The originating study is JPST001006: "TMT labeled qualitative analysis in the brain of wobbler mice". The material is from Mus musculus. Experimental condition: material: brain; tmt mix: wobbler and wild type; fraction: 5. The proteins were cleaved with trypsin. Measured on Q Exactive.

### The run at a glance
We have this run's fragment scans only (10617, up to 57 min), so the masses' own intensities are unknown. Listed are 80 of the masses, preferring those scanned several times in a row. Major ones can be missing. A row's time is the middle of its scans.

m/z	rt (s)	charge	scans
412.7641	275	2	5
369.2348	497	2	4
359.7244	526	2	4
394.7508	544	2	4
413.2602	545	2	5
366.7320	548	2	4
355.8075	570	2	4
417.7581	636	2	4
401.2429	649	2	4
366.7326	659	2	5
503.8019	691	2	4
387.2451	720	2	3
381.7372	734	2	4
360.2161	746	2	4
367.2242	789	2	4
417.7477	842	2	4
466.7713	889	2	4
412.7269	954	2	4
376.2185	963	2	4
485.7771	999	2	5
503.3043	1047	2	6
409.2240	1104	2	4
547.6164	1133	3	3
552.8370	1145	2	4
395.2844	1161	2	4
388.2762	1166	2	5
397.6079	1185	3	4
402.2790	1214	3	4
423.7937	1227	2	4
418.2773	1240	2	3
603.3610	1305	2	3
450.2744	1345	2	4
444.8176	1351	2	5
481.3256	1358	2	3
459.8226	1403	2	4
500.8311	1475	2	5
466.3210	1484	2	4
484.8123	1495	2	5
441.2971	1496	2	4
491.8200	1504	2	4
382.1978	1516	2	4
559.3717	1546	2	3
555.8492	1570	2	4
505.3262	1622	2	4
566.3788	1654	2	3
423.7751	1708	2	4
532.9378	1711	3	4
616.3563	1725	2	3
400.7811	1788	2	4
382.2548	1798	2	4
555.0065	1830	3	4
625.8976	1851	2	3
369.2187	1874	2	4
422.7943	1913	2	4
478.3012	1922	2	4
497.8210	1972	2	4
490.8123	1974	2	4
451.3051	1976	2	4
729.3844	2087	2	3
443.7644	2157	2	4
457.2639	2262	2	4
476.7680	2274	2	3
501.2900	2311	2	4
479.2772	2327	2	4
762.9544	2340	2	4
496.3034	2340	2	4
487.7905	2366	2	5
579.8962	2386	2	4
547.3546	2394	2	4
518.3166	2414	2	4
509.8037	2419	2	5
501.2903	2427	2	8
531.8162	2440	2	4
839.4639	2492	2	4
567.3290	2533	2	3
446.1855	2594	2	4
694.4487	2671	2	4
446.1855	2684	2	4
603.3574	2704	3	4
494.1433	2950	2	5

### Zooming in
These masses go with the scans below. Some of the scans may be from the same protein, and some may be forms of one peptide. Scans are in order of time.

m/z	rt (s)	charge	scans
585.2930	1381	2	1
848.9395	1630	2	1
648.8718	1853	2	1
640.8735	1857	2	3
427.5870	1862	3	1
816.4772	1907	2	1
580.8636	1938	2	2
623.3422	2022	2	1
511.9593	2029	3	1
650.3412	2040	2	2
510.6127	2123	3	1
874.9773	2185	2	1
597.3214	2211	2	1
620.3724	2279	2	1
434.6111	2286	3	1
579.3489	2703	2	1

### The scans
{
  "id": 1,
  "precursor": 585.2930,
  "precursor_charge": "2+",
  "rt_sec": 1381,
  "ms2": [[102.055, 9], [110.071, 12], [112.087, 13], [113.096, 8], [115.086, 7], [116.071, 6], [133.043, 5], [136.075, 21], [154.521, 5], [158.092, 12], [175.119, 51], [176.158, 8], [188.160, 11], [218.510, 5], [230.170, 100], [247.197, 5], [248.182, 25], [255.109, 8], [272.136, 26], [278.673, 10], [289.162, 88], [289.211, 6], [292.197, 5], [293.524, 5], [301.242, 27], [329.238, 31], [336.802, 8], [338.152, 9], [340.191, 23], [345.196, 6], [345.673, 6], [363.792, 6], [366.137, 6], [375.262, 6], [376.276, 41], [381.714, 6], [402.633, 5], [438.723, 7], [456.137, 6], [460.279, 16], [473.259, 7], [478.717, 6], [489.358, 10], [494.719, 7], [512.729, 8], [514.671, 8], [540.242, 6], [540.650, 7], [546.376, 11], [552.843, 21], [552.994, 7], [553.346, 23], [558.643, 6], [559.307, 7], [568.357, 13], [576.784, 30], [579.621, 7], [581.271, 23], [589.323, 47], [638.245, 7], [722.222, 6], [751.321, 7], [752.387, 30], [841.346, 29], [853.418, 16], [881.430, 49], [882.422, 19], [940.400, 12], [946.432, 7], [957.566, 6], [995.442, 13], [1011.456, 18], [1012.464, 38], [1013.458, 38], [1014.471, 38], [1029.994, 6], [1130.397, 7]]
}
Match: [TMT6plex]-VMEYENR - high, 98%
Protein: Calcium uptake protein 1, mitochondrial (Micu1, Q8VCX5)
What each peak is: 102.055 E immonium; 112.087 R-17 immonium; 136.075 Y immonium; 158.092 y1-17; 175.119 y1; 230.170 whole tag; 272.136 y2-17; 289.162 y2; 301.242 a1; 329.238 b1; 460.279 b2; 576.784 precursor-17^2; 581.271 y4; 589.323 b3; 752.387 b4; 841.346 y6; 881.430 b5

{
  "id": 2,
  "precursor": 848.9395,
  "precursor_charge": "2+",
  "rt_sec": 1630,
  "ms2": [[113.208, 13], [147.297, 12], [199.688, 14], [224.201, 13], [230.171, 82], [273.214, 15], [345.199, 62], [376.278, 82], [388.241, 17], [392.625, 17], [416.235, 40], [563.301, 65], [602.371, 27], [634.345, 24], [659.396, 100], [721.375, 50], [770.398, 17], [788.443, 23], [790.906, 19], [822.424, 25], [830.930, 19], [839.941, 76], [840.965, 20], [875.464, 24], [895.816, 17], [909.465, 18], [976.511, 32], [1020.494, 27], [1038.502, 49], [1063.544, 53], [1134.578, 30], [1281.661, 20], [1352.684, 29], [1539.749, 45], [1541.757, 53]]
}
Match: [TMT6plex]-DAFASTSEGPEK[TMT6plex] - high, 99%
Protein: Soluble lamin-associated protein of 75 kDa (Fam169a, Q5XG69)
What each peak is: 230.171 whole tag; 345.199 b1; 376.278 y1; 388.241 a2; 416.235 b2; 563.301 b3; 602.371 y3; 634.345 b4; 659.396 y4; 721.375 b5; 788.443 y5; 822.424 b6; 839.941 precursor-18^2; 875.464 y6; 909.465 b7; 976.511 y7; 1020.494 b8-18; 1038.502 b8; 1063.544 y8; 1134.578 y9; 1281.661 y10; 1352.684 y11

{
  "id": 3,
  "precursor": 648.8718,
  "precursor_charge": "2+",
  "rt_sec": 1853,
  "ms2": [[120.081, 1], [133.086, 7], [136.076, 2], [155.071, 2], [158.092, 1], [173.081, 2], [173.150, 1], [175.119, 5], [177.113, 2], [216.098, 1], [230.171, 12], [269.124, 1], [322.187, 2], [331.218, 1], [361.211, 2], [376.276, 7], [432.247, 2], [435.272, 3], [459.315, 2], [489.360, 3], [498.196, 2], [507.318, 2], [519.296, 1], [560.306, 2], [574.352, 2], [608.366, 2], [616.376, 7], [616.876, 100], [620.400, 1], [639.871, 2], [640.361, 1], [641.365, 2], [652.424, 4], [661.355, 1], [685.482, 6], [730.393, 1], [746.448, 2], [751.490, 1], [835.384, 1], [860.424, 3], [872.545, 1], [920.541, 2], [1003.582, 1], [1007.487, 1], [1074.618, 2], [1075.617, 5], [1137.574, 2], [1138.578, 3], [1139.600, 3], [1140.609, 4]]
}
Match: [TMT6plex]-MAQTIM[Oxidation]K[TMT6plex] - medium, 80%; else [TMT6plex]-M[Oxidation]AQTIMK[TMT6plex] - very low, 5%
The site of the modification is ambiguous.
Protein: V-type proton ATPase subunit D (Atp6v1d, P57746)
What each peak is, taking the likeliest candidate: 230.171 whole tag; 361.211 b1; 376.276 y1; 432.247 b2; 459.315 y2-64; 560.306 b3; 616.876 precursor-64^2; 639.871 precursor-18^2; 640.361 precursor-17^2; 661.355 b4; 872.545 y6-64

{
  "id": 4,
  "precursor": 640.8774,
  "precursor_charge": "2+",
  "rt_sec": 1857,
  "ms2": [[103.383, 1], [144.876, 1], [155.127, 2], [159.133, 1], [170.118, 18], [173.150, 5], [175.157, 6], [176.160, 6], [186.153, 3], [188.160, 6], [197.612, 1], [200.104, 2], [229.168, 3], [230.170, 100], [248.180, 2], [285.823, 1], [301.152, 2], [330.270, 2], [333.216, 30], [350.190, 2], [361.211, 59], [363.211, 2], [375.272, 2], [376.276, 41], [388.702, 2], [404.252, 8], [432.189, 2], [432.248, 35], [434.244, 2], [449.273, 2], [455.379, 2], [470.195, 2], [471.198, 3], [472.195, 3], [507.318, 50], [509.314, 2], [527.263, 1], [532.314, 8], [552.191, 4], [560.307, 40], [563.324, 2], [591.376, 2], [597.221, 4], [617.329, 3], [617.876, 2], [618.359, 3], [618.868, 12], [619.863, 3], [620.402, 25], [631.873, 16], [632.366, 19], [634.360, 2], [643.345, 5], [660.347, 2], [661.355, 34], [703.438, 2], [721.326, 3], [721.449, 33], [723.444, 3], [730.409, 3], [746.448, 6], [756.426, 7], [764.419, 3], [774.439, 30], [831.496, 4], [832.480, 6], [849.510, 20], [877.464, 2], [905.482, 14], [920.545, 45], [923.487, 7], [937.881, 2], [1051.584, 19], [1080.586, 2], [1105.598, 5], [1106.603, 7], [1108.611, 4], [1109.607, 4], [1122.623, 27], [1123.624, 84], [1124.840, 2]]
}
Match: [TMT6plex]-MAQTIMK[TMT6plex] - high, 99%
Protein: V-type proton ATPase subunit D (Atp6v1d, P57746)
What each peak is: 200.104 internal AQ; 230.170 whole tag; 301.152 internal AQT; 333.216 a1; 361.211 b1; 376.276 y1; 404.252 a2; 432.248 b2; 507.318 y2; 532.314 a3; 560.307 b3; 620.402 y3; 631.873 precursor-18^2; 632.366 precursor-17^2; 643.345 b4-18; 661.355 b4; 703.438 y4-18; 721.449 y4; 746.448 a5; 756.426 b5-18; 774.439 b5; 831.496 y5-18; 832.480 y5-17; 849.510 y5; 905.482 b6; 920.545 y6

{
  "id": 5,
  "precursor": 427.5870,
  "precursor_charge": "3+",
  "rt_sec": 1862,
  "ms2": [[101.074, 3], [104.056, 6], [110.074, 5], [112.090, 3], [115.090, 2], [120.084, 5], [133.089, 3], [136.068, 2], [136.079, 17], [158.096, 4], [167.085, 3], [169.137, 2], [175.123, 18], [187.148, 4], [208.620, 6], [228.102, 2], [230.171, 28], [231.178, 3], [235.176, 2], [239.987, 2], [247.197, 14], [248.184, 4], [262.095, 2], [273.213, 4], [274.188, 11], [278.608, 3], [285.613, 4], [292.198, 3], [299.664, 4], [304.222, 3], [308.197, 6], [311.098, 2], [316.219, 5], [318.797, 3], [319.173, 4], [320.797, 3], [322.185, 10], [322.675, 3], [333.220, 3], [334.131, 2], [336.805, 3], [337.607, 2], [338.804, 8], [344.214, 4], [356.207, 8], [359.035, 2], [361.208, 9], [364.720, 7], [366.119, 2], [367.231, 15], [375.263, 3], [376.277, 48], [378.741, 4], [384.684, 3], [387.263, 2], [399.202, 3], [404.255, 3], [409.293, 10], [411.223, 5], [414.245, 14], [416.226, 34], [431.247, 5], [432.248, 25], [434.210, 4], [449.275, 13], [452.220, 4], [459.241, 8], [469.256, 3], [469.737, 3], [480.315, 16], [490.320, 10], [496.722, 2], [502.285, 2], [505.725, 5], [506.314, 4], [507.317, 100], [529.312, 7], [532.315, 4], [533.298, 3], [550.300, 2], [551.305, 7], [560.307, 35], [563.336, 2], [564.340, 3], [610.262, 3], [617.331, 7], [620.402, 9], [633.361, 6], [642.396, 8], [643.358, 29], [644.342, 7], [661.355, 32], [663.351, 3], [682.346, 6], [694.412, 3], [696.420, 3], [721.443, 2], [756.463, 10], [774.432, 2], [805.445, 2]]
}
Same neutral mass as scan 4, at another charge and at about the same time. Shared peaks include scan 4's b2, b3, b4, b5, y1, y2, y3 and y4.
Match: [TMT6plex]-MAQTIMK[TMT6plex] - high, 99%
Protein: V-type proton ATPase subunit D (Atp6v1d, P57746)
What each peak is: 230.171 whole tag; 333.220 a1; 361.208 b1; 376.277 y1; 404.255 a2; 432.248 b2; 507.317 y2; 532.315 a3; 560.307 b3; 620.402 y3; 633.361 a4; 661.355 b4; 721.443 y4; 774.432 b5

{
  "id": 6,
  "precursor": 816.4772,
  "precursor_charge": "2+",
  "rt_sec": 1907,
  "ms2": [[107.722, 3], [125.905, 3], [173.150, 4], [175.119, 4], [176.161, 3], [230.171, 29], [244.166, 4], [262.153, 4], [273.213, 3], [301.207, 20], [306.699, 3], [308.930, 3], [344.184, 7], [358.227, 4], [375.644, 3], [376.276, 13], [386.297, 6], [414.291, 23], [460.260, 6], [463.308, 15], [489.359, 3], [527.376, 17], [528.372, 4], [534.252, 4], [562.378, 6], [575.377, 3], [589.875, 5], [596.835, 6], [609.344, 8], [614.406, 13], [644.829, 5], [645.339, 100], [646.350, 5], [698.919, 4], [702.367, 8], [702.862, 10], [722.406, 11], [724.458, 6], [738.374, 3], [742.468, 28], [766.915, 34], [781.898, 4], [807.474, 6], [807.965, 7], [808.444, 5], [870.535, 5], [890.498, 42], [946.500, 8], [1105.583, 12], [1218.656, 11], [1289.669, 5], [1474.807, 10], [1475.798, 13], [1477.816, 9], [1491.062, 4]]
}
Match: [TMT6plex]-AILSQPAC[Carbamidomethyl]VSK[TMT6plex] - high, 99%
Protein: HECT domain E3 ubiquitin protein ligase 4 (Hectd4, E9Q2E4)
What each peak is: 230.171 whole tag; 273.213 a1; 301.207 b1; 376.276 y1; 386.297 a2; 414.291 b2; 463.308 y2; 527.376 b3; 562.378 y3; 614.406 b4; 722.406 y4; 724.458 b5-18; 742.468 b5; 807.474 precursor-18^2; 807.965 precursor-17^2; 890.498 y6; 1105.583 y8; 1218.656 y9

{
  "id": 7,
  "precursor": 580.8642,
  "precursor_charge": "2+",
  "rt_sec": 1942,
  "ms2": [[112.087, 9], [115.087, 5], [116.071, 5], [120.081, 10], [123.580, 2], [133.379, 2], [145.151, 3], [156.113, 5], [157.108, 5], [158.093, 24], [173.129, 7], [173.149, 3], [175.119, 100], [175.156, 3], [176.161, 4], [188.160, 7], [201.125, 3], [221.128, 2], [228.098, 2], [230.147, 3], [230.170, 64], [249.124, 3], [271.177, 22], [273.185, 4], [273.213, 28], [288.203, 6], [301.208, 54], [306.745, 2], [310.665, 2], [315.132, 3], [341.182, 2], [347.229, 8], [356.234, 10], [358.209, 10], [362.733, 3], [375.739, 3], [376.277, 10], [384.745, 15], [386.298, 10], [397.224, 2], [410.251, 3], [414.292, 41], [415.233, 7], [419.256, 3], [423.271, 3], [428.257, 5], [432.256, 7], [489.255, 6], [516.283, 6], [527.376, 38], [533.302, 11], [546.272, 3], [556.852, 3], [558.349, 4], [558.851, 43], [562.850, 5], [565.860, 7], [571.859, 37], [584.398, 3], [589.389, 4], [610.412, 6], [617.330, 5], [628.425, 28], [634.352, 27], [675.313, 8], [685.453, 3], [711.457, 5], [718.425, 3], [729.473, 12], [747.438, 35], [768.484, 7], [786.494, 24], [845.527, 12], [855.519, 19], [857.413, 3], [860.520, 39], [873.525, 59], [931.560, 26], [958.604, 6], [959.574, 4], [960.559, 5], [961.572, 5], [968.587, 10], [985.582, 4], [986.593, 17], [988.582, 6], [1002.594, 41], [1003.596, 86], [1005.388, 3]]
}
Match: [TMT6plex]-ALLTTGSLR - high, 99%
Protein: Synaptojanin-1 (Synj1, Q8CHC4)
What each peak is: 112.087 R-17 immonium; 157.108 y1-18; 158.093 y1-17; 173.129 internal SL-28; 175.119 y1; 201.125 internal SL; 230.170 whole tag; 271.177 y2-17; 273.213 a1; 288.203 y2; 301.208 b1; 358.209 y3-17; 386.298 a2; 414.292 b2; 415.233 y4-17; 432.256 y4; 516.283 y5-17; 527.376 b3; 533.302 y5; 571.859 precursor-18^2; 610.412 b4-18; 617.330 y6-17; 628.425 b4; 634.352 y6; 711.457 b5-18; 729.473 b5; 747.438 y7; 768.484 b6-18; 786.494 b6; 845.527 a7; 855.519 b7-18; 860.520 y8; 873.525 b7

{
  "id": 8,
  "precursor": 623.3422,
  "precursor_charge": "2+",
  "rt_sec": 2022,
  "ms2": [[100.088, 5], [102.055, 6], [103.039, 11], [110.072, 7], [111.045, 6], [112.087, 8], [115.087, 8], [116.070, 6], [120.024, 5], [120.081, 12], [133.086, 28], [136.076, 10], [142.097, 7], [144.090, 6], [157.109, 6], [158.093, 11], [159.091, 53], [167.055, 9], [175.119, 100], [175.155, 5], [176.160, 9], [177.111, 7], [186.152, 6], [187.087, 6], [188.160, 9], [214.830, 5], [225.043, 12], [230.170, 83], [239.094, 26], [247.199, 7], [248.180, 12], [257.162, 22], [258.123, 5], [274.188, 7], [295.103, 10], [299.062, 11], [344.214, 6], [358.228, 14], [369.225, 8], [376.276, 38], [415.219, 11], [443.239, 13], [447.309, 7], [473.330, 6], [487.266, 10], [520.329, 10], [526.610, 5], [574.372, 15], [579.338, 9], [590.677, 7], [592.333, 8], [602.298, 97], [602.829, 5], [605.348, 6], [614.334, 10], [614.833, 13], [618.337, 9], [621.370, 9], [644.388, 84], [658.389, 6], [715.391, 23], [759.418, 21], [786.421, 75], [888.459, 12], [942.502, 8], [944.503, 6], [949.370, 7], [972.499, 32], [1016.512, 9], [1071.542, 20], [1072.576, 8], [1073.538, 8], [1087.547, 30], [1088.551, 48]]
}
Match: [TMT6plex]-QEDLAWVR - high, 99%
Protein: Centrosomal protein of 170 kDa protein B (Cep170b, Q80U49)
What each peak is: 102.055 E immonium; 112.087 R-17 immonium; 157.109 y1-18; 158.093 y1-17; 159.091 W immonium; 175.119 y1; 230.170 whole tag; 257.162 y2-17; 258.123 internal AW; 274.188 y2; 358.228 b1; 443.239 y3-17; 602.298 b3; 614.334 precursor-18^2; 614.833 precursor-17^2; 644.388 y5; 759.418 y6; 786.421 b5; 888.459 y7; 944.503 a6; 972.499 b6

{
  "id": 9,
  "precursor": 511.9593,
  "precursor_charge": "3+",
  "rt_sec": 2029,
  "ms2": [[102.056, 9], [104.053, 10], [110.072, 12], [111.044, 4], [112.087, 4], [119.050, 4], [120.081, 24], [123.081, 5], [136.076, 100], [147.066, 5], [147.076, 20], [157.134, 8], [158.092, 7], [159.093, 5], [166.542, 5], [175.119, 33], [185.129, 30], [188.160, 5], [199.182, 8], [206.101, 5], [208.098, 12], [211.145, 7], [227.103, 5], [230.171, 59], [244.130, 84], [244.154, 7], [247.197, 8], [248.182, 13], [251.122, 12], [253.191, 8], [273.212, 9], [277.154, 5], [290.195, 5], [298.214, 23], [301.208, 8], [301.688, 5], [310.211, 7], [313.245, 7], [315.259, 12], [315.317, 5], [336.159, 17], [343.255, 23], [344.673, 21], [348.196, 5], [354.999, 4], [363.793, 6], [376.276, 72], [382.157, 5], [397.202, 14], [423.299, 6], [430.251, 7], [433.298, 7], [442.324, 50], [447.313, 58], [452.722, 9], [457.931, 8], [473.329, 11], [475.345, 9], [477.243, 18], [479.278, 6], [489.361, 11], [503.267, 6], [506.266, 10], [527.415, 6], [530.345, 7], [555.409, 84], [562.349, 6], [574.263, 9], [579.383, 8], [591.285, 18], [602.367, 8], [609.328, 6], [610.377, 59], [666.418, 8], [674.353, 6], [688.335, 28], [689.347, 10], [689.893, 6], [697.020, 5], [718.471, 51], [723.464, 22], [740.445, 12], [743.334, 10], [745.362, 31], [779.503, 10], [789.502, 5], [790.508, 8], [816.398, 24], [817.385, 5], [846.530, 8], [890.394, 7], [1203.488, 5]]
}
Match: [TMT6plex]-LVIYAGPNTNSR - high, 99%
Protein: HECT domain E3 ubiquitin protein ligase 4 (Hectd4, E9Q2E4)
What each peak is: 112.087 R-17 immonium; 136.076 Y immonium; 158.092 y1-17; 175.119 y1; 230.171 whole tag; 315.259 a1; 336.159 y6-17^2; 343.255 b1; 344.673 y6^2; 442.324 b2; 477.243 y4; 527.415 a3; 555.409 b3; 574.263 y5-17; 591.285 y5; 688.335 y6; 718.471 b4; 745.362 y7; 789.502 b5; 816.398 y8; 846.530 b6

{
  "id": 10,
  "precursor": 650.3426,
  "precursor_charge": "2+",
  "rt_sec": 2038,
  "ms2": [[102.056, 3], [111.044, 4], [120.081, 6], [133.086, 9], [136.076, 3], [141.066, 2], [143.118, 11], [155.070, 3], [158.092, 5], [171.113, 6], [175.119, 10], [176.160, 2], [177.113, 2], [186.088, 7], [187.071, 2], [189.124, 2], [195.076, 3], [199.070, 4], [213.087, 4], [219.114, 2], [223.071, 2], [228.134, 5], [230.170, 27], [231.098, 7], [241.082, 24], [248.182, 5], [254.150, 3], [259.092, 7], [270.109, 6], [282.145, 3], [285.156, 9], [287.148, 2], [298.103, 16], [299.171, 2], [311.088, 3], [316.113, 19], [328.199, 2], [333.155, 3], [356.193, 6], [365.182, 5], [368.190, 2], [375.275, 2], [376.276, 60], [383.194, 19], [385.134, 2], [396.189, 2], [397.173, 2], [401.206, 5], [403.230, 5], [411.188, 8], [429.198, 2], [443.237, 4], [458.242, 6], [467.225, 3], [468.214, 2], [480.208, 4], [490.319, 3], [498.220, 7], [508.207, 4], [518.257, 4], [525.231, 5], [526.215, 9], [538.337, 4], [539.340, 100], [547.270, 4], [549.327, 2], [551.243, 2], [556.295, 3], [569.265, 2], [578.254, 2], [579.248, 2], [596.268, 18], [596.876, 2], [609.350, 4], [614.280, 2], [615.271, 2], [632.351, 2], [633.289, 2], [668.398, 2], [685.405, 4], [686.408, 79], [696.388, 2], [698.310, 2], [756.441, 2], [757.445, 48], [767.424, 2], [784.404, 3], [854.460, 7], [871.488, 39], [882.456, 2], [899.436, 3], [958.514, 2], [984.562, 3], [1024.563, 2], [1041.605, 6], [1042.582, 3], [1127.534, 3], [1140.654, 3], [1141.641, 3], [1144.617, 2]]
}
Match: EEGLNAFYK[TMT6plex] - high, 99%
Protein: Solute carrier family 25 member 3 (Slc25a3, Q8VEM8)
What each peak is: 102.056 a1; 120.081 F immonium; 136.076 Y immonium; 143.118 internal GL-28; 158.092 internal NA-28; 171.113 internal GL; 186.088 internal NA; 187.071 internal EG; 219.114 internal AF; 228.134 internal LN; 230.170 whole tag; 231.098 a2; 241.082 b2-18; 259.092 b2; 285.156 internal GLN; 298.103 b3-18; 299.171 internal LNA; 316.113 b3; 333.155 internal NAF; 356.193 internal GLNA; 376.276 y1; 401.206 a4; 411.188 b4-18; 429.198 b4; 525.231 b5-18; 526.215 b5-17; 539.340 y2; 596.268 b6-18; 614.280 b6; 668.398 y3-18; 686.408 y3; 757.445 y4; 854.460 y5-17; 871.488 y5; 1024.563 y7-17

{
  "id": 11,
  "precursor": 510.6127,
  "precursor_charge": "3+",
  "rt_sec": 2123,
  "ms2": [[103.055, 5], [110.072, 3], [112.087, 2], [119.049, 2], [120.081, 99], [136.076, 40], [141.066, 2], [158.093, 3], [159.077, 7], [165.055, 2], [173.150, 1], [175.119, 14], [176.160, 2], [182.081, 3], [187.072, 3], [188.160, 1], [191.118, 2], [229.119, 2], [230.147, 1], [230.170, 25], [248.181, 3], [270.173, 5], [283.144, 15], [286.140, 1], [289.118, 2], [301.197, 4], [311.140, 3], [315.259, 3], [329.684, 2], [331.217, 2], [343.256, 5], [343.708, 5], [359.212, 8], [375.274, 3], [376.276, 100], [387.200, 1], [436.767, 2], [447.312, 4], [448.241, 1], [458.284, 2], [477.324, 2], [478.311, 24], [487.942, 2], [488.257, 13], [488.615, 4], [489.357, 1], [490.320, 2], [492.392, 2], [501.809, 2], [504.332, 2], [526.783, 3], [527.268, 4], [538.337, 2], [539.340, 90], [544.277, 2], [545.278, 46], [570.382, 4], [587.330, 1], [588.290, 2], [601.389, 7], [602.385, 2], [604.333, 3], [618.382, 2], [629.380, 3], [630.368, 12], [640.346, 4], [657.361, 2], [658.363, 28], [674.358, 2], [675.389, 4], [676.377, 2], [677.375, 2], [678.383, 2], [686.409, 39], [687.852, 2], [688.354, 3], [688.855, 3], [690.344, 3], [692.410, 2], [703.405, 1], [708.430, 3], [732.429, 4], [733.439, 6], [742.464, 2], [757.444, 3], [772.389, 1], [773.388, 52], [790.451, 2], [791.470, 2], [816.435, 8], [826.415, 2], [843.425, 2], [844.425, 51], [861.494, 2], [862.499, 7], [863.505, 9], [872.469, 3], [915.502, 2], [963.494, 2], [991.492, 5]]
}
Against scan 10, the neutral mass is about 230.15 Da heavier. The peaks in common include that scan's y1, y2, y3 and y4. Shifted by that mass: that scan's b6 to 844.425.
Match: [TMT6plex]-EEGLN[Deamidated]AFYK[TMT6plex] - high, 99%
Protein: Solute carrier family 25 member 3 (Slc25a3, Q8VEM8)
What each peak is: 120.081 F immonium; 136.076 Y immonium; 159.077 internal EG-28; 187.072 internal EG; 229.119 internal LN[Deamidated]; 230.170 whole tag; 270.173 y2^2; 283.144 internal FY-28; 286.140 internal GLN[Deamidated]; 311.140 internal FY; 331.217 a1; 343.708 y3^2; 359.212 b1; 376.276 y1; 488.257 b2; 527.268 b3-18; 539.340 y2; 545.278 b3; 630.368 a4; 640.346 b4-18; 658.363 b4; 686.409 y3; 757.444 y4; 773.388 b5; 816.435 a6; 826.415 b6-18; 844.425 b6; 872.469 y5; 963.494 a7; 991.492 b7

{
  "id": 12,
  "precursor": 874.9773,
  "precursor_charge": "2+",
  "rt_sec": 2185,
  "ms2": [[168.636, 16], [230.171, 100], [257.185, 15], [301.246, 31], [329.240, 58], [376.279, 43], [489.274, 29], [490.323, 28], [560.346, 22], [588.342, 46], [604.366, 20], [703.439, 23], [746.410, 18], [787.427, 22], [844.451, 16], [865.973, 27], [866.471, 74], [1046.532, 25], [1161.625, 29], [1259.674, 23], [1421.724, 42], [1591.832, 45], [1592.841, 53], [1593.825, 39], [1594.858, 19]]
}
Match: [TMT6plex]-VC[Carbamidomethyl]VGTWNVNGGK[TMT6plex] - high, 99%
Protein: Synaptojanin-1 (Synj1, Q8CHC4)
What each peak is: 230.171 whole tag; 301.246 a1; 329.240 b1; 376.279 y1; 489.274 b2; 490.323 y3; 560.346 a3; 588.342 b3; 604.366 y4; 703.439 y5; 746.410 b5; 865.973 precursor-18^2; 866.471 precursor-17^2; 1046.532 b7; 1161.625 y9

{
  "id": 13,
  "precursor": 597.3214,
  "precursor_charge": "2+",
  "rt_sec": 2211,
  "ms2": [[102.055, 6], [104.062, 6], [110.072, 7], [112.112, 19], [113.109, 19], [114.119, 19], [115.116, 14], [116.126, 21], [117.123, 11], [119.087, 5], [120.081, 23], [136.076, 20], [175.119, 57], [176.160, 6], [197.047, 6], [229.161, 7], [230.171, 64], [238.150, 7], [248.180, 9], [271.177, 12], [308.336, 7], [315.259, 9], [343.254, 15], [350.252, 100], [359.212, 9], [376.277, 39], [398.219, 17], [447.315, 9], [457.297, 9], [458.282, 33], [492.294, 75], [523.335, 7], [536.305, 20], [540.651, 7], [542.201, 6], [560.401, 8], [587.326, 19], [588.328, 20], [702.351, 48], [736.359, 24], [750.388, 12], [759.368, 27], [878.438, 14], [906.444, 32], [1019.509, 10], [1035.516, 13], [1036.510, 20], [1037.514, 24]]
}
Match: [TMT6plex]-LDEDGFLR - high, 99%
Protein: Teneurin-3 (Tenm3, Q9WTS6)
What each peak is: 102.055 E immonium; 120.081 F immonium; 175.119 y1; 230.171 whole tag; 271.177 y2-17; 315.259 a1; 343.254 b1; 458.282 b2; 492.294 y4; 587.326 b3; 702.351 b4; 736.359 y6; 759.368 b5; 906.444 b6

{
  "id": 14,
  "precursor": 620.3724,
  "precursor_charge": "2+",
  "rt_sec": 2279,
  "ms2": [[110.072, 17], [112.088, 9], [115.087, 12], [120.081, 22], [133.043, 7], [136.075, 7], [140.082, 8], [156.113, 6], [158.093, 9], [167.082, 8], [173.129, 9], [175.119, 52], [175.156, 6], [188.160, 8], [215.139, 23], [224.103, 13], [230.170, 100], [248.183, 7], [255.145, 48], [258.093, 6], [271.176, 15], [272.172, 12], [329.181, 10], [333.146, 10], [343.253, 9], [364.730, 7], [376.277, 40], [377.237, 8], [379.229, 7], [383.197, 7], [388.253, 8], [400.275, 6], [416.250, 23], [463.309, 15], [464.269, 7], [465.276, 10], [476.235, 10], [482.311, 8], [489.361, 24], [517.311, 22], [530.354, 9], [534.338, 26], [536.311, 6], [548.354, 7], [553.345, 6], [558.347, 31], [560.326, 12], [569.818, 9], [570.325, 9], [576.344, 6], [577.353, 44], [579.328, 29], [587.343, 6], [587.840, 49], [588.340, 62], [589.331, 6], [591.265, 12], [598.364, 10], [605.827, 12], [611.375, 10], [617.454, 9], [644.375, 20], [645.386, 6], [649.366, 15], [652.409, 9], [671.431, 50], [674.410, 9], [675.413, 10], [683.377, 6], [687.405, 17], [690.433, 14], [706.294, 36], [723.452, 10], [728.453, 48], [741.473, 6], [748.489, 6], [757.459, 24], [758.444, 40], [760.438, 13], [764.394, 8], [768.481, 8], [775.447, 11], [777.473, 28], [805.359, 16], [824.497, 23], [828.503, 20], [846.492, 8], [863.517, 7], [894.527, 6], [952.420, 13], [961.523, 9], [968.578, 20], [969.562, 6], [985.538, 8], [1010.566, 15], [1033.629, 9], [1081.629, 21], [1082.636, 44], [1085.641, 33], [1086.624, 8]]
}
Match: [TMT6plex]-WTAVAPLPR - high, 99%
Protein: Kelch repeat and BTB domain-containing protein 11 (Kbtbd11, Q8BNW9)
What each peak is: 112.088 R-17 immonium; 158.093 y1-17; 175.119 y1; 230.170 whole tag; 255.145 y2-17; 272.172 y2; 388.253 a1; 416.250 b1; 465.276 y4-17; 482.311 y4; 553.345 y5; 570.325 b3-18; 588.340 b3; 611.375 precursor-18^2; 652.409 y6; 687.405 b4; 723.452 y7; 758.444 b5; 824.497 y8; 968.578 b7

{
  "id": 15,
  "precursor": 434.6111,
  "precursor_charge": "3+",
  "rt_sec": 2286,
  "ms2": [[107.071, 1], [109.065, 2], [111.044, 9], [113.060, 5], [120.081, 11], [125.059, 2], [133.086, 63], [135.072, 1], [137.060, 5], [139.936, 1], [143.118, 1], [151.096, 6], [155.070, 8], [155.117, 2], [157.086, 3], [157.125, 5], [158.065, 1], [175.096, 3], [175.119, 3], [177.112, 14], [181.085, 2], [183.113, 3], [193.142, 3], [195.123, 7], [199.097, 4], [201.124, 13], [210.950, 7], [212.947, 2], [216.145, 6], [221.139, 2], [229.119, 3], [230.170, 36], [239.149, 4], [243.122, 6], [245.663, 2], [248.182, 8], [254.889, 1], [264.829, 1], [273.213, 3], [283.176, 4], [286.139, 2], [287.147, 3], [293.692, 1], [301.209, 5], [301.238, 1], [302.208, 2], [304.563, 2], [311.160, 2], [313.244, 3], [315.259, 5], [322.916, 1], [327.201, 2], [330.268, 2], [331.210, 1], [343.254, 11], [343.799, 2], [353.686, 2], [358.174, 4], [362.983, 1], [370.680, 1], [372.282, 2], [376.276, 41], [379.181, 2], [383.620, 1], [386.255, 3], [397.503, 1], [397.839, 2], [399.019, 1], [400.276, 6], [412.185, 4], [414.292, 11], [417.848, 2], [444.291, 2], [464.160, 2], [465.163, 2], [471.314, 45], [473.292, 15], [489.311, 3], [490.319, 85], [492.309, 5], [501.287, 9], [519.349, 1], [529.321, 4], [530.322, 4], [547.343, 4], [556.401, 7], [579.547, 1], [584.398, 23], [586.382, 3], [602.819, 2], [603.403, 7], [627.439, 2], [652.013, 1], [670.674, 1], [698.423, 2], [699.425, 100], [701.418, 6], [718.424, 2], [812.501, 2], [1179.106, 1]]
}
Match: [TMT6plex]-LAGLDINK[TMT6plex] - high, 99%
Protein: cAMP-dependent protein kinase inhibitor alpha (Pkia, P63248)
What each peak is: 201.124 internal LD-28; 229.119 internal LD; 230.170 whole tag; 245.663 y2^2; 286.139 internal GLD; 293.692 y3-17^2; 302.208 y3^2; 315.259 a1; 343.254 b1; 376.276 y1; 414.292 b2; 471.314 b3; 473.292 y2-17; 490.319 y2; 556.401 a4; 584.398 b4; 586.382 y3-17; 603.403 y3; 699.425 b5; 718.424 y4

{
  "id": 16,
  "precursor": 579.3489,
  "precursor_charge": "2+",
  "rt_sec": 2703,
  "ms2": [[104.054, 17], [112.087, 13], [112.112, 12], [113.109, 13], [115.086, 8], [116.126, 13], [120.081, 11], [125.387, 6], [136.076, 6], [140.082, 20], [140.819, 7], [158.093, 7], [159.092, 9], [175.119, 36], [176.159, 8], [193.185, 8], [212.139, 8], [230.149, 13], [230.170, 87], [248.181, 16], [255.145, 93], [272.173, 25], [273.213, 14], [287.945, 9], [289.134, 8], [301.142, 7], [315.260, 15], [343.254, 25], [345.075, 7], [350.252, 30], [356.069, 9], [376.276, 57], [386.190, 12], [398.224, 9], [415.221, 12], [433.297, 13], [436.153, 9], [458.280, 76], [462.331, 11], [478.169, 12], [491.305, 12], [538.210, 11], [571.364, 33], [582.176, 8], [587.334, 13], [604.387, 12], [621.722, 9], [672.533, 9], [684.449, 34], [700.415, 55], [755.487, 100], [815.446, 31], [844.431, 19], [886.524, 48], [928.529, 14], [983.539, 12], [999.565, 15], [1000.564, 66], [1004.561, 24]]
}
Match: [TMT6plex]-LDILAMPR - high, 99%
Protein: Centrosomal protein of 170 kDa protein B (Cep170b, Q80U49)
What each peak is: 104.054 M immonium; 112.087 R-17 immonium; 158.093 y1-17; 175.119 y1; 230.170 whole tag; 255.145 y2-17; 272.173 y2; 315.260 a1; 343.254 b1; 386.190 y3-17; 458.280 b2; 571.364 b3; 587.334 y5; 684.449 b4; 700.415 y6; 755.487 b5; 815.446 y7; 886.524 b6

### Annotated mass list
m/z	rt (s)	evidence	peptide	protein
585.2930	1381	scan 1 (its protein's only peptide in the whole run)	[TMT6plex]-VMEYENR	Micu1 (rests on one peptide)
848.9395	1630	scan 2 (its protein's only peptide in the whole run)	[TMT6plex]-DAFASTSEGPEK[TMT6plex]	Fam169a (rests on one peptide)
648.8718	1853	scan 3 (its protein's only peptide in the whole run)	[TMT6plex]-MAQTIM[Oxidation]K[TMT6plex] (site uncertain)	Atp6v1d (rests on one peptide)
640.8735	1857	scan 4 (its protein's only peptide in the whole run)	[TMT6plex]-MAQTIMK[TMT6plex]	Atp6v1d (rests on one peptide)
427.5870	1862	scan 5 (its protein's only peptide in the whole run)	[TMT6plex]-MAQTIMK[TMT6plex]	Atp6v1d (rests on one peptide)
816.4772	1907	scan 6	[TMT6plex]-AILSQPAC[Carbamidomethyl]VSK[TMT6plex]	Hectd4
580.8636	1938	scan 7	[TMT6plex]-ALLTTGSLR	Synj1
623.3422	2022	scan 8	[TMT6plex]-QEDLAWVR	Cep170b
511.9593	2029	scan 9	[TMT6plex]-LVIYAGPNTNSR	Hectd4
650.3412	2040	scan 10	EEGLNAFYK[TMT6plex]	Slc25a3
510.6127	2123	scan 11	[TMT6plex]-EEGLN[Deamidated]AFYK[TMT6plex]	Slc25a3
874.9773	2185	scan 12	[TMT6plex]-VC[Carbamidomethyl]VGTWNVNGGK[TMT6plex]	Synj1
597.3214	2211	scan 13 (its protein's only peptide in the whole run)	[TMT6plex]-LDEDGFLR	Tenm3 (rests on one peptide)
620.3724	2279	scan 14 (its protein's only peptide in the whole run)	[TMT6plex]-WTAVAPLPR	Kbtbd11 (rests on one peptide)
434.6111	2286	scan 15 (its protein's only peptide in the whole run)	[TMT6plex]-LAGLDINK[TMT6plex]	Pkia (rests on one peptide)
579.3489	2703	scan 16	[TMT6plex]-LDILAMPR	Cep170b

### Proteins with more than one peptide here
- Scans 6 and 9: 2 peptides of HECT domain E3 ubiquitin protein ligase 4 (Hectd4, E9Q2E4). These scans cover residues 1111-1122 and 1822-1832 of its 4418 residues.
- Scans 7 and 12: 2 peptides of Synaptojanin-1 (Synj1, Q8CHC4). These scans cover residues 495-503 and 535-546 of its 1574 residues.
- Scans 8 and 16: 2 peptides of Centrosomal protein of 170 kDa protein B (Cep170b, Q80U49). These scans cover residues 764-771 and 1154-1161 of its 1574 residues.